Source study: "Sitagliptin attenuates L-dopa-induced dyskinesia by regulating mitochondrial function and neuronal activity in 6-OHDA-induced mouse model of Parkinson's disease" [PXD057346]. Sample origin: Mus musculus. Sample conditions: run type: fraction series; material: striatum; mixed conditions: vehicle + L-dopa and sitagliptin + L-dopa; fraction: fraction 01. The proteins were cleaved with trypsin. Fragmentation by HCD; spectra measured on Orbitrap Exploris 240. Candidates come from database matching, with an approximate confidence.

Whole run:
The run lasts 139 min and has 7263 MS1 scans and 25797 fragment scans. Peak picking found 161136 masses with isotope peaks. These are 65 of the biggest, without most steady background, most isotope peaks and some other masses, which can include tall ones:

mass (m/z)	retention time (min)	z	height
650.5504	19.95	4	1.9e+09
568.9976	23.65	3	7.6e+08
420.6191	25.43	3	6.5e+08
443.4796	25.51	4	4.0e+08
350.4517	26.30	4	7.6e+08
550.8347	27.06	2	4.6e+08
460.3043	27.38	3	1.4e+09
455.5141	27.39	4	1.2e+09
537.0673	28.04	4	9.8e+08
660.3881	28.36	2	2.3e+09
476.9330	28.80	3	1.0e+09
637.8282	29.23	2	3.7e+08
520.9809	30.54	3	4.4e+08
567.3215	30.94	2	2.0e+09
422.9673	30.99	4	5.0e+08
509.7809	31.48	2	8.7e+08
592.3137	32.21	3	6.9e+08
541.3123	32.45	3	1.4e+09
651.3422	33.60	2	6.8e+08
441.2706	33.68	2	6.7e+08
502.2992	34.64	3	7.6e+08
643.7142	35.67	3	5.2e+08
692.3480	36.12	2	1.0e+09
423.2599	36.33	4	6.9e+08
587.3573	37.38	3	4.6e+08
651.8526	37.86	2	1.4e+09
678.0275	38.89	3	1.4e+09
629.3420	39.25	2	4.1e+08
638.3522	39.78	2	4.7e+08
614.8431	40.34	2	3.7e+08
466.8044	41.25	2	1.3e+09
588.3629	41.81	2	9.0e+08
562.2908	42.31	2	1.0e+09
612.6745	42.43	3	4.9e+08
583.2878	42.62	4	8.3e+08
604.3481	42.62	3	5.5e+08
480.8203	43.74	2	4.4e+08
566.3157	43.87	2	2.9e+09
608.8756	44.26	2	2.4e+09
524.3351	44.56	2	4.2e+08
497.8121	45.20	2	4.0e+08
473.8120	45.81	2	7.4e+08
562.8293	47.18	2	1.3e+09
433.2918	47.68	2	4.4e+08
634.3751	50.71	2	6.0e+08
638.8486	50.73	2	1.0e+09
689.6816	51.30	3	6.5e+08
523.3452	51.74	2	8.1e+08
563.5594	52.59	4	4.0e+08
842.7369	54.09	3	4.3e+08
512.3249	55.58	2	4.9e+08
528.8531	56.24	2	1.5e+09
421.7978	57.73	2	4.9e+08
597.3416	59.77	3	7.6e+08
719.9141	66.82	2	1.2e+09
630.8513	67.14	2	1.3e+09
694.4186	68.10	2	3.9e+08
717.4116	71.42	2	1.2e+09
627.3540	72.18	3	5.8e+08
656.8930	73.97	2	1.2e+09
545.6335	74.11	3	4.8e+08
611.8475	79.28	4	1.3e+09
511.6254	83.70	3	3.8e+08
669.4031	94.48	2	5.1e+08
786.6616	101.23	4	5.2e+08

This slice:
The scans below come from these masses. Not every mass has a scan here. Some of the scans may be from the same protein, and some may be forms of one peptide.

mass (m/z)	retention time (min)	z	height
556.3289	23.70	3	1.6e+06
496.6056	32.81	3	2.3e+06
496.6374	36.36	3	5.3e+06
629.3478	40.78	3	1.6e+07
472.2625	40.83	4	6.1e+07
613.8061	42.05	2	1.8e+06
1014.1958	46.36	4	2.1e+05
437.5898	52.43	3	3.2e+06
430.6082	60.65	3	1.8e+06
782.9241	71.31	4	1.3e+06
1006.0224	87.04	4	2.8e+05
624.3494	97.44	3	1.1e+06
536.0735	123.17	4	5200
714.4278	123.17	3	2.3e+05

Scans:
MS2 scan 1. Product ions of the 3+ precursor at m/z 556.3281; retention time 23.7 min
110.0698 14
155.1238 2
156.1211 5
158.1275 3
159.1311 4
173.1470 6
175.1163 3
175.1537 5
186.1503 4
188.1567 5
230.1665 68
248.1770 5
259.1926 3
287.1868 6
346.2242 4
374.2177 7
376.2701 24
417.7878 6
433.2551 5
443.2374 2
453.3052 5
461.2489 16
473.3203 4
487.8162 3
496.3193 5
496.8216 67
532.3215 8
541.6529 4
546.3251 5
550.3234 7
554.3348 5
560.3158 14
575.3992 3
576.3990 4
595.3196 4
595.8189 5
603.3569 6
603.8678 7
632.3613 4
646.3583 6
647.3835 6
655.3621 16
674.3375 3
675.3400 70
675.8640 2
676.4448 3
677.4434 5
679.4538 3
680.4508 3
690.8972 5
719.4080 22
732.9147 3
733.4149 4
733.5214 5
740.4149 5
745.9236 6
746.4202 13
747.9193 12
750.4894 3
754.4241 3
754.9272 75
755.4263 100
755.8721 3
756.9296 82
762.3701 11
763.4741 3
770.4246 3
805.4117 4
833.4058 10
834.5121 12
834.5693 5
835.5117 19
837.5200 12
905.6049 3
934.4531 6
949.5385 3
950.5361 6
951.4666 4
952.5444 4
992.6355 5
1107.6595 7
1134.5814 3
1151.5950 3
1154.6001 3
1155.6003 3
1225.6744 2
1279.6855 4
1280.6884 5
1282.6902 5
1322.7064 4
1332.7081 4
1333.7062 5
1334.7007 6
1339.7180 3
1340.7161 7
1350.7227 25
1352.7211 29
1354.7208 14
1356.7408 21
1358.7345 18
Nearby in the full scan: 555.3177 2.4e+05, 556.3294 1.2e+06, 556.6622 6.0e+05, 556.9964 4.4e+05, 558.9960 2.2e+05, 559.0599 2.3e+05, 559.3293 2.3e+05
Peptide: [+229.1629]-GSSVDSATK[+229.1629]K[+229.1629]
Est. probability: 0.99
Could also be: none
Interpreted peaks:
376.2701: y1
733.5214: y2
834.5693: y3
417.7878: y3++
905.6049: y4
453.3052: y4++
992.6355: y5
496.8216: y5++
1107.6595: y6
554.3348: y6++
603.8678: y7++
647.3835: y8++
690.8972: y9++
287.1868: b1
374.2177: b2
461.2489: b3
560.3158: b4
675.3400: b5
762.3701: b6
833.4058: b7
934.4531: b8
646.3583: b9++
487.8162: y5-H2O++
443.2374: b3-H2O
259.1926: a1
346.2242: a2
433.2551: a3
532.3215: a4
805.4117: a7
550.3234: precursor-H2O+++
230.1665: intact tag

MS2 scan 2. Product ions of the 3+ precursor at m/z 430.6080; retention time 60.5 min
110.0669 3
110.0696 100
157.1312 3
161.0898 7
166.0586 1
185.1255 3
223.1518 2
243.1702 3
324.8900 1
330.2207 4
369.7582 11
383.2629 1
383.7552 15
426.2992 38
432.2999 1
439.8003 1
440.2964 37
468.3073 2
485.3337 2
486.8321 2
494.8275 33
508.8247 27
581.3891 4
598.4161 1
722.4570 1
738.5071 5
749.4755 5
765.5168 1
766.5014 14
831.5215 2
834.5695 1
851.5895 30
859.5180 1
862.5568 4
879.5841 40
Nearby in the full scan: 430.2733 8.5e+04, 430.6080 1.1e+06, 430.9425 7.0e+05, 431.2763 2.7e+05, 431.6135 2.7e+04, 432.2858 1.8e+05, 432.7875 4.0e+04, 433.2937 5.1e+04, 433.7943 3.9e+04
Peptide: [+229.1629]-VRLPALHIAA
Est. probability: 0.99
Could also be: none
Interpreted peaks:
161.0898: y2
485.3337: b2
243.1702: b2++
598.4161: b3
766.5014: b5
383.7552: b5++
879.5841: b6
440.2964: b6++
508.8247: b7++
468.3073: b2-NH3
581.3891: b3-NH3
749.4755: b5-NH3
862.5568: b6-NH3
738.5071: a5
851.5895: a6
157.1312: int. AL-CO
185.1255: int. AL
110.0696: imm(H)

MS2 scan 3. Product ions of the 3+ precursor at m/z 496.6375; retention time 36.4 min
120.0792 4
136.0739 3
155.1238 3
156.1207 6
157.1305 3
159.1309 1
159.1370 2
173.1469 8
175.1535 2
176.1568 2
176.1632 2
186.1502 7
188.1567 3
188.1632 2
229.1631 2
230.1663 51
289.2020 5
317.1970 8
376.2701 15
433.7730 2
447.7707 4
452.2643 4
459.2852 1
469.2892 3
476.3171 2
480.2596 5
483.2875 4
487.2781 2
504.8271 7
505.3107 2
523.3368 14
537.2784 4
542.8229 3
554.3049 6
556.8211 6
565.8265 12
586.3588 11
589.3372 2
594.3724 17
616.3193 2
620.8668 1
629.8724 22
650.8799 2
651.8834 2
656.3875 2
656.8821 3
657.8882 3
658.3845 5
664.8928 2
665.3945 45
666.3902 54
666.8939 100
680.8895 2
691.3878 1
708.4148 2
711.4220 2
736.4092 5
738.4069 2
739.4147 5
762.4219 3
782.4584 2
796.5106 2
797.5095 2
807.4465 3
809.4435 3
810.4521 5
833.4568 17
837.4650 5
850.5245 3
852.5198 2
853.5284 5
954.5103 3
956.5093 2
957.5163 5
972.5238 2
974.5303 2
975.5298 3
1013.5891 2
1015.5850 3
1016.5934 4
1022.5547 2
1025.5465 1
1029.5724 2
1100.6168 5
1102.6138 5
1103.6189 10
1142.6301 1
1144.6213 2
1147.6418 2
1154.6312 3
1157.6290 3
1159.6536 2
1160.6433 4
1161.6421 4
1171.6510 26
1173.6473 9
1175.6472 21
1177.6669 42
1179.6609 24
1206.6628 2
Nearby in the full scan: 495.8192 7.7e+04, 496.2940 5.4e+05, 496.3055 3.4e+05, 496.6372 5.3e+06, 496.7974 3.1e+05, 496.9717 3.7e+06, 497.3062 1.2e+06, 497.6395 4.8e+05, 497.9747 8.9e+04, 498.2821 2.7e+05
Peptide: [+229.1629]-SYGK[+229.1629]AFK[+229.1629]
Est. probability: 0.90
Could also be: none
Interpreted peaks:
376.2701: y1
523.3368: y2
594.3724: y3
476.3171: y4++
504.8271: y5++
586.3588: y6++
317.1970: b1
480.2596: b2
537.2784: b3
447.7707: b4++
483.2875: b5++
556.8211: b6++
289.2020: a1
452.2643: a2
120.0792: imm(F)
136.0739: imm(Y)
230.1663: intact tag

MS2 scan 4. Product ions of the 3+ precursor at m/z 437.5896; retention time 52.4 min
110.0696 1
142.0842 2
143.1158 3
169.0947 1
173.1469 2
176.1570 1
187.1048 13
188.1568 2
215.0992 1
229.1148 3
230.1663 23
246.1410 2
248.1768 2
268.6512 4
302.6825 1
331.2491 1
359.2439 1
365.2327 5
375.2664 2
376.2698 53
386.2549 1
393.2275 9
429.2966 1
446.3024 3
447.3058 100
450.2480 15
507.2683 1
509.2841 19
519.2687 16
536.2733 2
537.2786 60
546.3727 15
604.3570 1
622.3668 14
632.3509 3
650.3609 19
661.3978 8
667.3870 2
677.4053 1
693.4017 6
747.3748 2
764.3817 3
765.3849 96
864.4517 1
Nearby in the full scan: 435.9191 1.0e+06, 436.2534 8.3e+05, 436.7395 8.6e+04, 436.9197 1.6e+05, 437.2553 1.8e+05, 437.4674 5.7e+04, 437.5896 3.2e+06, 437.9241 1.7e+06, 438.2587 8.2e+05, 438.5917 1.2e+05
Peptide: [+229.1629]-YGSLDVAK[+229.1629]
Est. probability: 0.99
Could also be: none
Interpreted peaks:
376.2698: y1
447.3058: y2
546.3727: y3
661.3978: y4
393.2275: b1
450.2480: b2
537.2786: b3
650.3609: b4
765.3849: b5
864.4517: b6
359.2439: y1-NH3
429.2966: y2-H2O
519.2687: b3-H2O
632.3509: b4-H2O
747.3748: b5-H2O
365.2327: a1
509.2841: a3
622.3668: a4
187.1048: int. DV-CO
215.0992: int. DV
229.1148: int. LD
230.1663: intact tag

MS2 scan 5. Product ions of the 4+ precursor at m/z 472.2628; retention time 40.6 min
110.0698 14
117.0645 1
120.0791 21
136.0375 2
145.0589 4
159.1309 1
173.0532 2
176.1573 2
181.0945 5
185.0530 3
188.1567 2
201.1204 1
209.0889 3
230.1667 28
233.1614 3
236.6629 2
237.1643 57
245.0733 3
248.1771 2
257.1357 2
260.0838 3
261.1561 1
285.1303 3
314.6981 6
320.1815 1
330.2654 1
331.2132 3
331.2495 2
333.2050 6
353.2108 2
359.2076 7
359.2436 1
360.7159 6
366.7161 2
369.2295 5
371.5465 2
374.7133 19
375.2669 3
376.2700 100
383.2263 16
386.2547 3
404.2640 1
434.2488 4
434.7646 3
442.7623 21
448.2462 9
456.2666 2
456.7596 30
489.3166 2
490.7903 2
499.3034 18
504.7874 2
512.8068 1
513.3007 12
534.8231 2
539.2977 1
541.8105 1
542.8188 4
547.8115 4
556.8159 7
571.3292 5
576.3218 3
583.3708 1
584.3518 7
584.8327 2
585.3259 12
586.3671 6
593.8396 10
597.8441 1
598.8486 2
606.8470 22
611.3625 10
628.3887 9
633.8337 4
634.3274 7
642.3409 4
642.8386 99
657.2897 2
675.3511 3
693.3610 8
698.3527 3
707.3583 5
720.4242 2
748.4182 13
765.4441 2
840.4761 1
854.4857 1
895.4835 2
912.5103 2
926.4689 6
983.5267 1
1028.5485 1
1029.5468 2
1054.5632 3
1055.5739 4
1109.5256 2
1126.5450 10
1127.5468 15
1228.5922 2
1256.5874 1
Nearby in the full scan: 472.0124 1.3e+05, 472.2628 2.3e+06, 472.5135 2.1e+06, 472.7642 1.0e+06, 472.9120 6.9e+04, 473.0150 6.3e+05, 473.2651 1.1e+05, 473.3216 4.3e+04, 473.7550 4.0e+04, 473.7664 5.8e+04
Peptide: [+229.1629]-ELRHFISGDEPK[+229.1629]
Est. probability: 0.99
Could also be: none
Interpreted peaks:
376.2700: y1
237.1643: y2++
359.2076: b1
628.3887: b3
314.6981: b3++
765.4441: b4
383.2263: b4++
912.5103: b5
456.7596: b5++
513.3007: b6++
556.8159: b7++
371.5465: b7+++
585.3259: b8++
642.8386: b9++
707.3583: b10++
359.2436: y1-NH3
584.3518: y3-H2O
611.3625: b3-NH3
748.4182: b4-NH3
374.7133: b4-NH3++
895.4835: b5-NH3
448.2462: b5-NH3++
504.7874: b6-NH3++
547.8115: b7-H2O++
576.3218: b8-H2O++
633.8337: b9-H2O++
634.3274: b9-NH3++
698.3527: b10-H2O++
331.2132: a1
117.0645: int. SG-CO
145.0589: int. SG
173.0532: int. GD
201.1204: int. IS
233.1614: int. FI-CO
245.0733: int. DE
257.1357: int. HF-CO
260.0838: int. SGD
261.1561: int. FI
285.1303: int. HF
110.0698: imm(H)
120.0791: imm(F)
230.1667: intact tag

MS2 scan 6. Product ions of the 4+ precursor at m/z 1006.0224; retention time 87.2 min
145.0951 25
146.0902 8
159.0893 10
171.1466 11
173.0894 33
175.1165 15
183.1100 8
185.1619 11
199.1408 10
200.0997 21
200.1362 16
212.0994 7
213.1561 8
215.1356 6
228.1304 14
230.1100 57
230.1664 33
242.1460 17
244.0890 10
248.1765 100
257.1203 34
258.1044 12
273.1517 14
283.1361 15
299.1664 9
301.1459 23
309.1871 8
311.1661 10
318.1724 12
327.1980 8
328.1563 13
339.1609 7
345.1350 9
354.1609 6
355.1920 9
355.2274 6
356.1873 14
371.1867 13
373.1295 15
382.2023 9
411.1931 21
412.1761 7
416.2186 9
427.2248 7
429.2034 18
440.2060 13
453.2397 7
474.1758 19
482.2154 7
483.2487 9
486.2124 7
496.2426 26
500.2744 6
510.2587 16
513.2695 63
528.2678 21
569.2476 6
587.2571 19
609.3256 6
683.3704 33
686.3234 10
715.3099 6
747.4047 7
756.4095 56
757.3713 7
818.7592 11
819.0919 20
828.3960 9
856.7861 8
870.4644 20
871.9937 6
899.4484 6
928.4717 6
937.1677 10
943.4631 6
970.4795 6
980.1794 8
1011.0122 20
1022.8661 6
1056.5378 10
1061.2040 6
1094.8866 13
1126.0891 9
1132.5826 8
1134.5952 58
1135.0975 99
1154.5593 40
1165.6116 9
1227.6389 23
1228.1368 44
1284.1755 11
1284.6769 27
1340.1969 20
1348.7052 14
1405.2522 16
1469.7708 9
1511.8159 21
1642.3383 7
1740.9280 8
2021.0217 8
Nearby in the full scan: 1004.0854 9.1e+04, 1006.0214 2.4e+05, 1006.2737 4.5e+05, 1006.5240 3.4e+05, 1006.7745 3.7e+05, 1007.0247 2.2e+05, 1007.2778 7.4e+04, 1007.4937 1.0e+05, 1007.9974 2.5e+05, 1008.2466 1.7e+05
Peptide: [+229.1629]-TAGAQVVLTDQELQLWPSDLDK[+229.1629]PSASEGLPPGSR
Est. probability: 0.90
Could also be: none
Interpreted peaks:
175.1165: y1
416.2186: y4
513.2695: y5
683.3704: y7
899.4484: y9
970.4795: y10
1154.5593: y12
1511.8159: y13
756.4095: y13++
870.4644: y15++
200.0997: y4-NH3++
496.2426: y5-NH3
609.3256: y6-NH3
747.4047: y13-H2O++
2021.0217: y18-H2O
1011.0122: y18-H2O++
257.1203: int. GAQ
299.1664: int. AQV
327.1980: int. QVV
328.1563: int. AGAQ
339.1609: int. PPGS
345.1350: int. TDQ
355.2274: int. LQL
356.1873: int. GAQV
371.1867: int. QEL
373.1295: int. DQE
474.1758: int. TDQE
486.2124: int. DQEL
159.0893: imm(W)
230.1664: intact tag

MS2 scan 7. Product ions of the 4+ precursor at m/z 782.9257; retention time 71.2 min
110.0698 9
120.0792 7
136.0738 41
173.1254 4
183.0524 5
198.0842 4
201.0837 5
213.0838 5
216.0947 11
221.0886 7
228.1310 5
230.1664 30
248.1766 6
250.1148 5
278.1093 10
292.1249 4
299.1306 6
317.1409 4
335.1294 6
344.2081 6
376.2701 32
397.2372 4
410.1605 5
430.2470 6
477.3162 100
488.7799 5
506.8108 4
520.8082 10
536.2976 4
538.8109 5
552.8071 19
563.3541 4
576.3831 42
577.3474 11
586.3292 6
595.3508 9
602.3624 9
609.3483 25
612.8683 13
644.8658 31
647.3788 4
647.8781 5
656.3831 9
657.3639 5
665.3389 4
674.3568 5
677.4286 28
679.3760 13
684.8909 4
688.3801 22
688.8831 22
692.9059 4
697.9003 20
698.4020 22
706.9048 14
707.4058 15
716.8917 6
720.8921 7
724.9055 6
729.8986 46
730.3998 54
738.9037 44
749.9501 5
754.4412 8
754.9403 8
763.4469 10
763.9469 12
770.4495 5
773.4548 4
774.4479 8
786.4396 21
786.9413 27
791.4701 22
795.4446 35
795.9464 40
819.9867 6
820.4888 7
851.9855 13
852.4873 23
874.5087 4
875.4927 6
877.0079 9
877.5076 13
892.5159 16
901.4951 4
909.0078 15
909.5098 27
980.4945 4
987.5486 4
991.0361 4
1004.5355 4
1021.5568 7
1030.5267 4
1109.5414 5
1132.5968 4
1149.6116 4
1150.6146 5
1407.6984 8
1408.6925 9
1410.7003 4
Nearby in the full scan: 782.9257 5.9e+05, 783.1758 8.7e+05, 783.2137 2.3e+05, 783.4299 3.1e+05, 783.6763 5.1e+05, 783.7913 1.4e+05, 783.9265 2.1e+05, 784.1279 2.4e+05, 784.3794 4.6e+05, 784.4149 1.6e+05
Peptide: [+229.1629]-K[+229.1629]NQM[+15.9949]QIASTLLNYGAETNTVTK[+229.1629]
Est. probability: 0.99
Could also be: none
Interpreted peaks:
376.2701: y1
477.3162: y2
576.3831: y3
677.4286: y4
791.4701: y5
892.5159: y6
1021.5568: y7
1149.6116: y9
488.7799: b4++
552.8071: b5++
609.3483: b6++
644.8658: b7++
688.3801: b8++
738.9037: b9++
795.4446: b10++
851.9855: b11++
909.0078: b12++
773.4548: y5-H2O
774.4479: y5-NH3
874.5087: y6-H2O
875.4927: y6-NH3
1004.5355: y7-NH3
1132.5968: y9-NH3
1408.6925: y11-H2O
679.3760: b8-H2O++
729.8986: b9-H2O++
786.4396: b10-H2O++
198.0842: int. TN-H2O
201.0837: int. AE
216.0947: int. TN
221.0886: int. YG
228.1310: int. LN
250.1148: int. NY-CO
278.1093: int. NY
292.1249: int. YGA
299.1306: int. TNT-H2O
317.1409: int. TNT
335.1294: int. NYG
136.0738: imm(Y)
230.1664: intact tag
688.8831: b8++ iso1
730.3998: b9-H2O++ iso1
786.9413: b10-H2O++ iso1
795.9464: b10++ iso1
852.4873: b11++ iso1
909.5098: b12++ iso1
1150.6146: y9 iso1

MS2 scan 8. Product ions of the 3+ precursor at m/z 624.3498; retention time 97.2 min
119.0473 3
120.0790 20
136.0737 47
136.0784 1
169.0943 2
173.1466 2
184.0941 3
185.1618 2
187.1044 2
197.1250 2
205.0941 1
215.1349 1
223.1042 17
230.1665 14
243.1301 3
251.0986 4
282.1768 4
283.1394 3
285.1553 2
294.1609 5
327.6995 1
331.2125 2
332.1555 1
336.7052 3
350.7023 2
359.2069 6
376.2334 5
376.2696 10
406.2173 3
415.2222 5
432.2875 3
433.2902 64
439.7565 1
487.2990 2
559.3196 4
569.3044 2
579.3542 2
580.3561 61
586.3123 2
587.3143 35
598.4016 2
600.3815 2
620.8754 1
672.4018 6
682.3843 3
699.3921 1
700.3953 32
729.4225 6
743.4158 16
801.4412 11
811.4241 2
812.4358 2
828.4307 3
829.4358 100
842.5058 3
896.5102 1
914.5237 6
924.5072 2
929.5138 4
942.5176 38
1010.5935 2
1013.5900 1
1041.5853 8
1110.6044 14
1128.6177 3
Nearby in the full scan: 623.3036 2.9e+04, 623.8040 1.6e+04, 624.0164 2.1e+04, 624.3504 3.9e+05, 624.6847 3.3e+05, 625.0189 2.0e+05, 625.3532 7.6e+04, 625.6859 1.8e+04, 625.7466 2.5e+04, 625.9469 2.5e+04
Peptide: [+229.1629]-EK[+100.0160]LELVSYFGK[+229.1629]
Est. probability: 0.90
Could also be: none
Interpreted peaks:
376.2696: y1
433.2902: y2
580.3561: y3
743.4158: y4
929.5138: y6
359.2069: b1
587.3143: b2
294.1609: b2++
700.3953: b3
350.7023: b3++
829.4358: b4
415.2222: b4++
942.5176: b5
1041.5853: b6
1128.6177: b7
812.4358: y5-H2O
569.3044: b2-H2O
285.1553: b2-H2O++
682.3843: b3-H2O
811.4241: b4-H2O
406.2173: b4-H2O++
924.5072: b5-H2O
1110.6044: b7-H2O
331.2125: a1
559.3196: a2
672.4018: a3
801.4412: a4
914.5237: a5
1013.5900: a6
169.0943: int. VS-H2O
187.1044: int. VS
205.0941: int. FG
215.1349: int. LE-CO
223.1042: int. SY-CO
243.1301: int. LE
251.0986: int. SY
120.0790: imm(F)
136.0737: imm(Y)
230.1665: intact tag

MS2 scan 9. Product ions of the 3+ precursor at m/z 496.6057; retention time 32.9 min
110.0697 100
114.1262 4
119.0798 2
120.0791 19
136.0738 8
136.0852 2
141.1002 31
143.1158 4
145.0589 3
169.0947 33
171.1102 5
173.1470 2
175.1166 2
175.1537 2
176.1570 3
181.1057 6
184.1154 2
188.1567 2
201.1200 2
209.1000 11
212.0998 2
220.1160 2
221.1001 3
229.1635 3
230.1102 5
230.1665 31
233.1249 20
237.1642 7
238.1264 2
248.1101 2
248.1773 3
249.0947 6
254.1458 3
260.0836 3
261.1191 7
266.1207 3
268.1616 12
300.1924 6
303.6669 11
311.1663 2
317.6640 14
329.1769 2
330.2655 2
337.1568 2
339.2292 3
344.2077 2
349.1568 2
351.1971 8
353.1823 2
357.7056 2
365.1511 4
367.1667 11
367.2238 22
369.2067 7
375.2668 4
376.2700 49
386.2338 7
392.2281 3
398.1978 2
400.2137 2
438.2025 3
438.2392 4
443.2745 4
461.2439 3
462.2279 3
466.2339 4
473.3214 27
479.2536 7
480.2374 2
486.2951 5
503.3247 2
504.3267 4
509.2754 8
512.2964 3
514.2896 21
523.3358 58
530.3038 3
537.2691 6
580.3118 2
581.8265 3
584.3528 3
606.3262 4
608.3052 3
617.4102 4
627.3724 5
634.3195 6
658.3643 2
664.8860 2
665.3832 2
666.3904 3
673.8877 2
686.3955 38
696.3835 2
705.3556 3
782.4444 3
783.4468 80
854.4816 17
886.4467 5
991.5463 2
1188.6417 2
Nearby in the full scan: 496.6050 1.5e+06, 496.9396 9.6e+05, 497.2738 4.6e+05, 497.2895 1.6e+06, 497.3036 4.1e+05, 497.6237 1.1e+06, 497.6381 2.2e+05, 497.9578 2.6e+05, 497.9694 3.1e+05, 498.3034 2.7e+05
Relative to scan 5, this peptide measures about 398.23 Da lighter. Shared peaks include scan 5's y1 and y2++. Moved by the same mass, divided by the ion's charge: that scan's b4 to 367.2238 (b1 here), b4++ to 184.1154 (b1++ here), b5 to 514.2896 (b2 here), b7++ to 357.7056 (b4++ here).
Peptide: [+229.1629]-HFISGDEPK[+229.1629]
Est. probability: 0.99
Could also be: none
Interpreted peaks:
376.2700: y1
473.3214: y2
237.1642: y2++
367.2238: b1
184.1154: b1++
514.2896: b2
627.3724: b3
357.7056: b4++
886.4467: b6
584.3528: y3-H2O
479.2536: y7-NH3++
339.2292: a1
486.2951: a2
260.0836: int. SGD
110.0697: imm(H)
120.0791: imm(F)
230.1665: intact tag

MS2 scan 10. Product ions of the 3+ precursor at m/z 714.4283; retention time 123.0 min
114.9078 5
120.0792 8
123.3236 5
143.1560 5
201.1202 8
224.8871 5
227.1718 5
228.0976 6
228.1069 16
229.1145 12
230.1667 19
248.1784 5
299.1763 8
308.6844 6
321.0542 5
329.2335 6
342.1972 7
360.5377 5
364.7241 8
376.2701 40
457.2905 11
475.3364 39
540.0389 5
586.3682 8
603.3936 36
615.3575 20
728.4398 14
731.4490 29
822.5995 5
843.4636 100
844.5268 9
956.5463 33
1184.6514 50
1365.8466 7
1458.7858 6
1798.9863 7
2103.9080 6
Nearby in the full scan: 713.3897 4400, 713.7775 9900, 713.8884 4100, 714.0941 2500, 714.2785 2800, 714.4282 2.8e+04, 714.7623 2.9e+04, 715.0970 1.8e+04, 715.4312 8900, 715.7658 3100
Peptide: [+229.1629]-VQTGLDLLDILQQVK[+229.1629]
Est. probability: 0.99
Could also be: none
Interpreted peaks:
376.2701: y1
475.3364: y2
603.3936: y3
731.4490: y4
844.5268: y5
329.2335: b1
457.2905: b2
615.3575: b4
728.4398: b5
843.4636: b6
956.5463: b7
1184.6514: b9
586.3682: y3-NH3
201.1202: int. LD-CO
227.1718: int. LL
229.1145: int. LD
342.1972: int. LDL
230.1667: intact tag

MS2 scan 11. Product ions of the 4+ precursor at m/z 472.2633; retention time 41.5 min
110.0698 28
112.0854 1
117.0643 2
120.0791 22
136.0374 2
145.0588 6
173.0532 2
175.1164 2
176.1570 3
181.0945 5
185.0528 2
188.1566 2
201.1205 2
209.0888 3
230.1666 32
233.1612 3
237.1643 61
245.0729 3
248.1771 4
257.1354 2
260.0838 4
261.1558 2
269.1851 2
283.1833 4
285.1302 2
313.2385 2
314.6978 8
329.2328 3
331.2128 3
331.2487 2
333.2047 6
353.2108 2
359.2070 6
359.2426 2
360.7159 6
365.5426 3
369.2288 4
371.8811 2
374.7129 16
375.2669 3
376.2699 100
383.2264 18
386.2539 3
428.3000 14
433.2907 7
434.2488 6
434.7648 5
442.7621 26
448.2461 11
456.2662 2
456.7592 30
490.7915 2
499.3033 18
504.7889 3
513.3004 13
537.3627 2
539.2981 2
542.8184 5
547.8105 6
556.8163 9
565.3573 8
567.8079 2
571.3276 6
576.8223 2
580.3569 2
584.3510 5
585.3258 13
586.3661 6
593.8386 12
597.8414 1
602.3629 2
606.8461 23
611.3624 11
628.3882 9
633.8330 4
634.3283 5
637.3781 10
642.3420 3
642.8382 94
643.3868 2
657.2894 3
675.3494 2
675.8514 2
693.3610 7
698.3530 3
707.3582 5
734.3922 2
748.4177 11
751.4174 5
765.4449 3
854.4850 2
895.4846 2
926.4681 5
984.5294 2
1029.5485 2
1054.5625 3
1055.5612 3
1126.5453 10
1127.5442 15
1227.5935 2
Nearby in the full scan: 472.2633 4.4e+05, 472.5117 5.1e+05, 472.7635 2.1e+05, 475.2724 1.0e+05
Same precursor as scan 5. Shared peaks include that scan's b5++, b6++, b7++, b8++, b9++, b10++, y1 and y2++.
Peptide: [+229.1629]-ELRHFISGDEPK[+229.1629]
Est. probability: 0.99
Could also be: none
Interpreted peaks:
376.2699: y1
237.1643: y2++
602.3629: y3
359.2070: b1
628.3882: b3
314.6978: b3++
765.4449: b4
383.2264: b4++
456.7592: b5++
513.3004: b6++
556.8163: b7++
585.3258: b8++
642.8382: b9++
707.3582: b10++
359.2426: y1-NH3
584.3510: y3-H2O
611.3624: b3-NH3
748.4177: b4-NH3
374.7129: b4-NH3++
895.4846: b5-NH3
448.2461: b5-NH3++
504.7889: b6-NH3++
547.8105: b7-H2O++
633.8330: b9-H2O++
634.3283: b9-NH3++
698.3530: b10-H2O++
331.2128: a1
117.0643: int. SG-CO
145.0588: int. SG
173.0532: int. GD
201.1205: int. IS
233.1612: int. FI-CO
245.0729: int. DE
257.1354: int. HF-CO
260.0838: int. SGD
261.1558: int. FI
285.1302: int. HF
110.0698: imm(H)
112.0854: imm(R-NH3)
120.0791: imm(F)
230.1666: intact tag

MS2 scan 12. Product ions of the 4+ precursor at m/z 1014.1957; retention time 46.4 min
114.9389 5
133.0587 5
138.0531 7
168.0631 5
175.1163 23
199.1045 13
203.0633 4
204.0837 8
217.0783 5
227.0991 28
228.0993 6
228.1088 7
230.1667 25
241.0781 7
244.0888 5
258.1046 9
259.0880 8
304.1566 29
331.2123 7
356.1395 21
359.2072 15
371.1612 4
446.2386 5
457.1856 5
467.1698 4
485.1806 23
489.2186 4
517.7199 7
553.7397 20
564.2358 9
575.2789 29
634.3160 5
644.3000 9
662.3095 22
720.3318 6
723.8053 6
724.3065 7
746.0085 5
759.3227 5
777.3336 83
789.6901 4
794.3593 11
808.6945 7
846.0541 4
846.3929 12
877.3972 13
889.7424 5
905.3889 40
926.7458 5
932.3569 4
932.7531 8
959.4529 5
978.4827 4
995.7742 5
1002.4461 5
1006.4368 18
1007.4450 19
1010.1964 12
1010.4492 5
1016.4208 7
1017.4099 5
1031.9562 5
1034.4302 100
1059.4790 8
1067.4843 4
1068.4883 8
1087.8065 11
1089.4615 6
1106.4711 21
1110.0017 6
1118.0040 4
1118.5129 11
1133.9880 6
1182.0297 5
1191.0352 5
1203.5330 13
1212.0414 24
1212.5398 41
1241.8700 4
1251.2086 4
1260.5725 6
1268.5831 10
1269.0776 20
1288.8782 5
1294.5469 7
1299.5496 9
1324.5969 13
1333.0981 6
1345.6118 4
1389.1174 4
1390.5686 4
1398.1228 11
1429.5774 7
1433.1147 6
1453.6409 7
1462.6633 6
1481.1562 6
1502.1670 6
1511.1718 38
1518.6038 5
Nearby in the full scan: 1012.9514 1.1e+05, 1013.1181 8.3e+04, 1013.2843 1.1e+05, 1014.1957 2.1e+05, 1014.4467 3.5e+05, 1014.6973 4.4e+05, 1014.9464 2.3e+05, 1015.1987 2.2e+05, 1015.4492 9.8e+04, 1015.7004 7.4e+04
Peptide: [+229.1629]-ESESDQEPEEEIGMTSEK[+229.1629]NPQDEQERMEER
Est. probability: 0.99
Could also be: none
Interpreted peaks:
175.1163: y1
304.1566: y2
564.2358: y4
720.3318: y5
489.2186: y7++
1106.4711: y8
553.7397: y8++
723.8053: y11++
959.4529: y13++
1067.4843: y15++
1118.0040: y16++
1212.0414: y18++
1268.5831: y19++
846.0541: y19+++
1333.0981: y20++
1007.4450: y23+++
359.2072: b1
446.2386: b2
575.2789: b3
662.3095: b4
777.3336: b5
905.3889: b6
1034.4302: b7
1518.6038: b11
1429.5774: y11-NH3
1324.5969: y20-NH3++
1389.1174: y21-NH3++
1453.6409: y22-NH3++
1502.1670: y23-NH3++
644.3000: b4-H2O
759.3227: b5-H2O
1016.4208: b7-H2O
1017.4099: b7-NH3
331.2123: a1
634.3160: a4
877.3972: a6
1006.4368: a7
199.1045: int. EP-CO
203.0633: int. SD
217.0783: int. SE
227.0991: int. EP
241.0781: int. EE-H2O
244.0888: int. DQ
258.1046: int. QE
259.0880: int. EE
356.1395: int. EPE
485.1806: int. EPEE
230.1667: intact tag
724.3065: y11++ iso1
846.3929: y19+++ iso1
1118.5129: y16++ iso1
1212.5398: y18++ iso1
1269.0776: y19++ iso1

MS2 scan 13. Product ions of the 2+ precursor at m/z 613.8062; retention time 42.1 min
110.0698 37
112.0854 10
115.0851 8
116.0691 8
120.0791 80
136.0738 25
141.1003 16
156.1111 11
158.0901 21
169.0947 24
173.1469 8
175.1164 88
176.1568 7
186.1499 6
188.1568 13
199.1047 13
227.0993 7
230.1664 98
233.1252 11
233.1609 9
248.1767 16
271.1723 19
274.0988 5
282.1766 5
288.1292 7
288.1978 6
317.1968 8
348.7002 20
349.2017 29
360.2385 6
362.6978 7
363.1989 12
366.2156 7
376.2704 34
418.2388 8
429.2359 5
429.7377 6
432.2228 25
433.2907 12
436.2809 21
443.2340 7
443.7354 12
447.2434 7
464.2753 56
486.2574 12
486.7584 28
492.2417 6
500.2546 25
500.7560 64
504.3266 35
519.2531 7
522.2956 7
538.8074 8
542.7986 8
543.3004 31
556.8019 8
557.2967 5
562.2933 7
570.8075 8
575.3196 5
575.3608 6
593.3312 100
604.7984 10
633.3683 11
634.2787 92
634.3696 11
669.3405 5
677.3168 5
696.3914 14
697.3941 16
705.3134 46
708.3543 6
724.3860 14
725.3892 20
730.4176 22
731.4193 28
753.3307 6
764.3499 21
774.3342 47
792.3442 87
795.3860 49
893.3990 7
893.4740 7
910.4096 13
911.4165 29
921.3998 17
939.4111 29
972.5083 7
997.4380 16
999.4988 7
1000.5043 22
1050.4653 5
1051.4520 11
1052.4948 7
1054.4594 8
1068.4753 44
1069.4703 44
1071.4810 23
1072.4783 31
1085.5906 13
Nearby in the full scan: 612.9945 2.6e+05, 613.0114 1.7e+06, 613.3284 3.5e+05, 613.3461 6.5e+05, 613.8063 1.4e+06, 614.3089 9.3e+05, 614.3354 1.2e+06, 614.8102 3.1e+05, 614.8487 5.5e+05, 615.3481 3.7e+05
Peptide: [+229.1629]-SDSN[+0.9840]ASFLR
Est. probability: 0.99
Could also be: none
Interpreted peaks:
175.1164: y1
288.1978: y2
522.2956: y4
593.3312: y5
708.3543: y6
795.3860: y7
910.4096: y8
317.1968: b1
432.2228: b2
519.2531: b3
634.2787: b4
705.3134: b5
792.3442: b6
939.4111: b7
1052.4948: b8
158.0901: y1-NH3
271.1723: y2-NH3
418.2388: y3-NH3
575.3196: y5-H2O
774.3342: b6-H2O
921.3998: b7-H2O
677.3168: a5
764.3499: a6
911.4165: a7
604.7984: precursor-H2O++
274.0988: int. SN[+0.9840]A
112.0854: imm(R-NH3)
120.0791: imm(F)
230.1664: intact tag

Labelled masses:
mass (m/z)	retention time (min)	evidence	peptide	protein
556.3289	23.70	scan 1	[+229.1629]-GSSVDSATK[+229.1629]K[+229.1629]	Ank2
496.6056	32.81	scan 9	[+229.1629]-HFISGDEPK[+229.1629]	Cnp
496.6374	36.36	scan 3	[+229.1629]-SYGK[+229.1629]AFK[+229.1629]	Cnp
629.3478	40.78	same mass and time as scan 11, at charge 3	[+229.1629]-ELRHFISGDEPK[+229.1629]	Cnp
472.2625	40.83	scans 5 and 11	[+229.1629]-ELRHFISGDEPK[+229.1629]	Cnp
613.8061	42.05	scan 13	[+229.1629]-SDSN[+0.9840]ASFLR	Ank2
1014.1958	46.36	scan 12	[+229.1629]-ESESDQEPEEEIGMTSEK[+229.1629]NPQDEQERMEER	a variant or close relative of Ank2
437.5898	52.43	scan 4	[+229.1629]-YGSLDVAK[+229.1629]	Ank2
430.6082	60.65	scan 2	[+229.1629]-VRLPALHIAA	Ank2 (or a close relative)
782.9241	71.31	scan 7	[+229.1629]-K[+229.1629]NQM[+15.9949]QIASTLLNYGAETNTVTK[+229.1629]	Ank2
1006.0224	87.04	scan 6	[+229.1629]-TAGAQVVLTDQELQLWPSDLDK[+229.1629]PSASEGLPPGSR	Cnp
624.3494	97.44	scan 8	[+229.1629]-EK[+100.0160]LELVSYFGK[+229.1629]	Cnp
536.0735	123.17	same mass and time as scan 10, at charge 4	[+229.1629]-VQTGLDLLDILQQVK[+229.1629]	Cnp
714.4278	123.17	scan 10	[+229.1629]-VQTGLDLLDILQQVK[+229.1629]	Cnp

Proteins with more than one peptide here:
- Scans 1, 2, 4, 7, 12 and 13: 6 peptides of Ankyrin-2 (Ank2, Q8C8R3) or of its close relatives.
- Scans 3, 5, 6, 8, 9, 10 and 11: 6 peptides of 2',3'-cyclic-nucleotide 3'-phosphodiesterase (Cnp, P16330). These scans cover residues 221-243, 276-282, 294-327 and 341-355 of its 420 residues.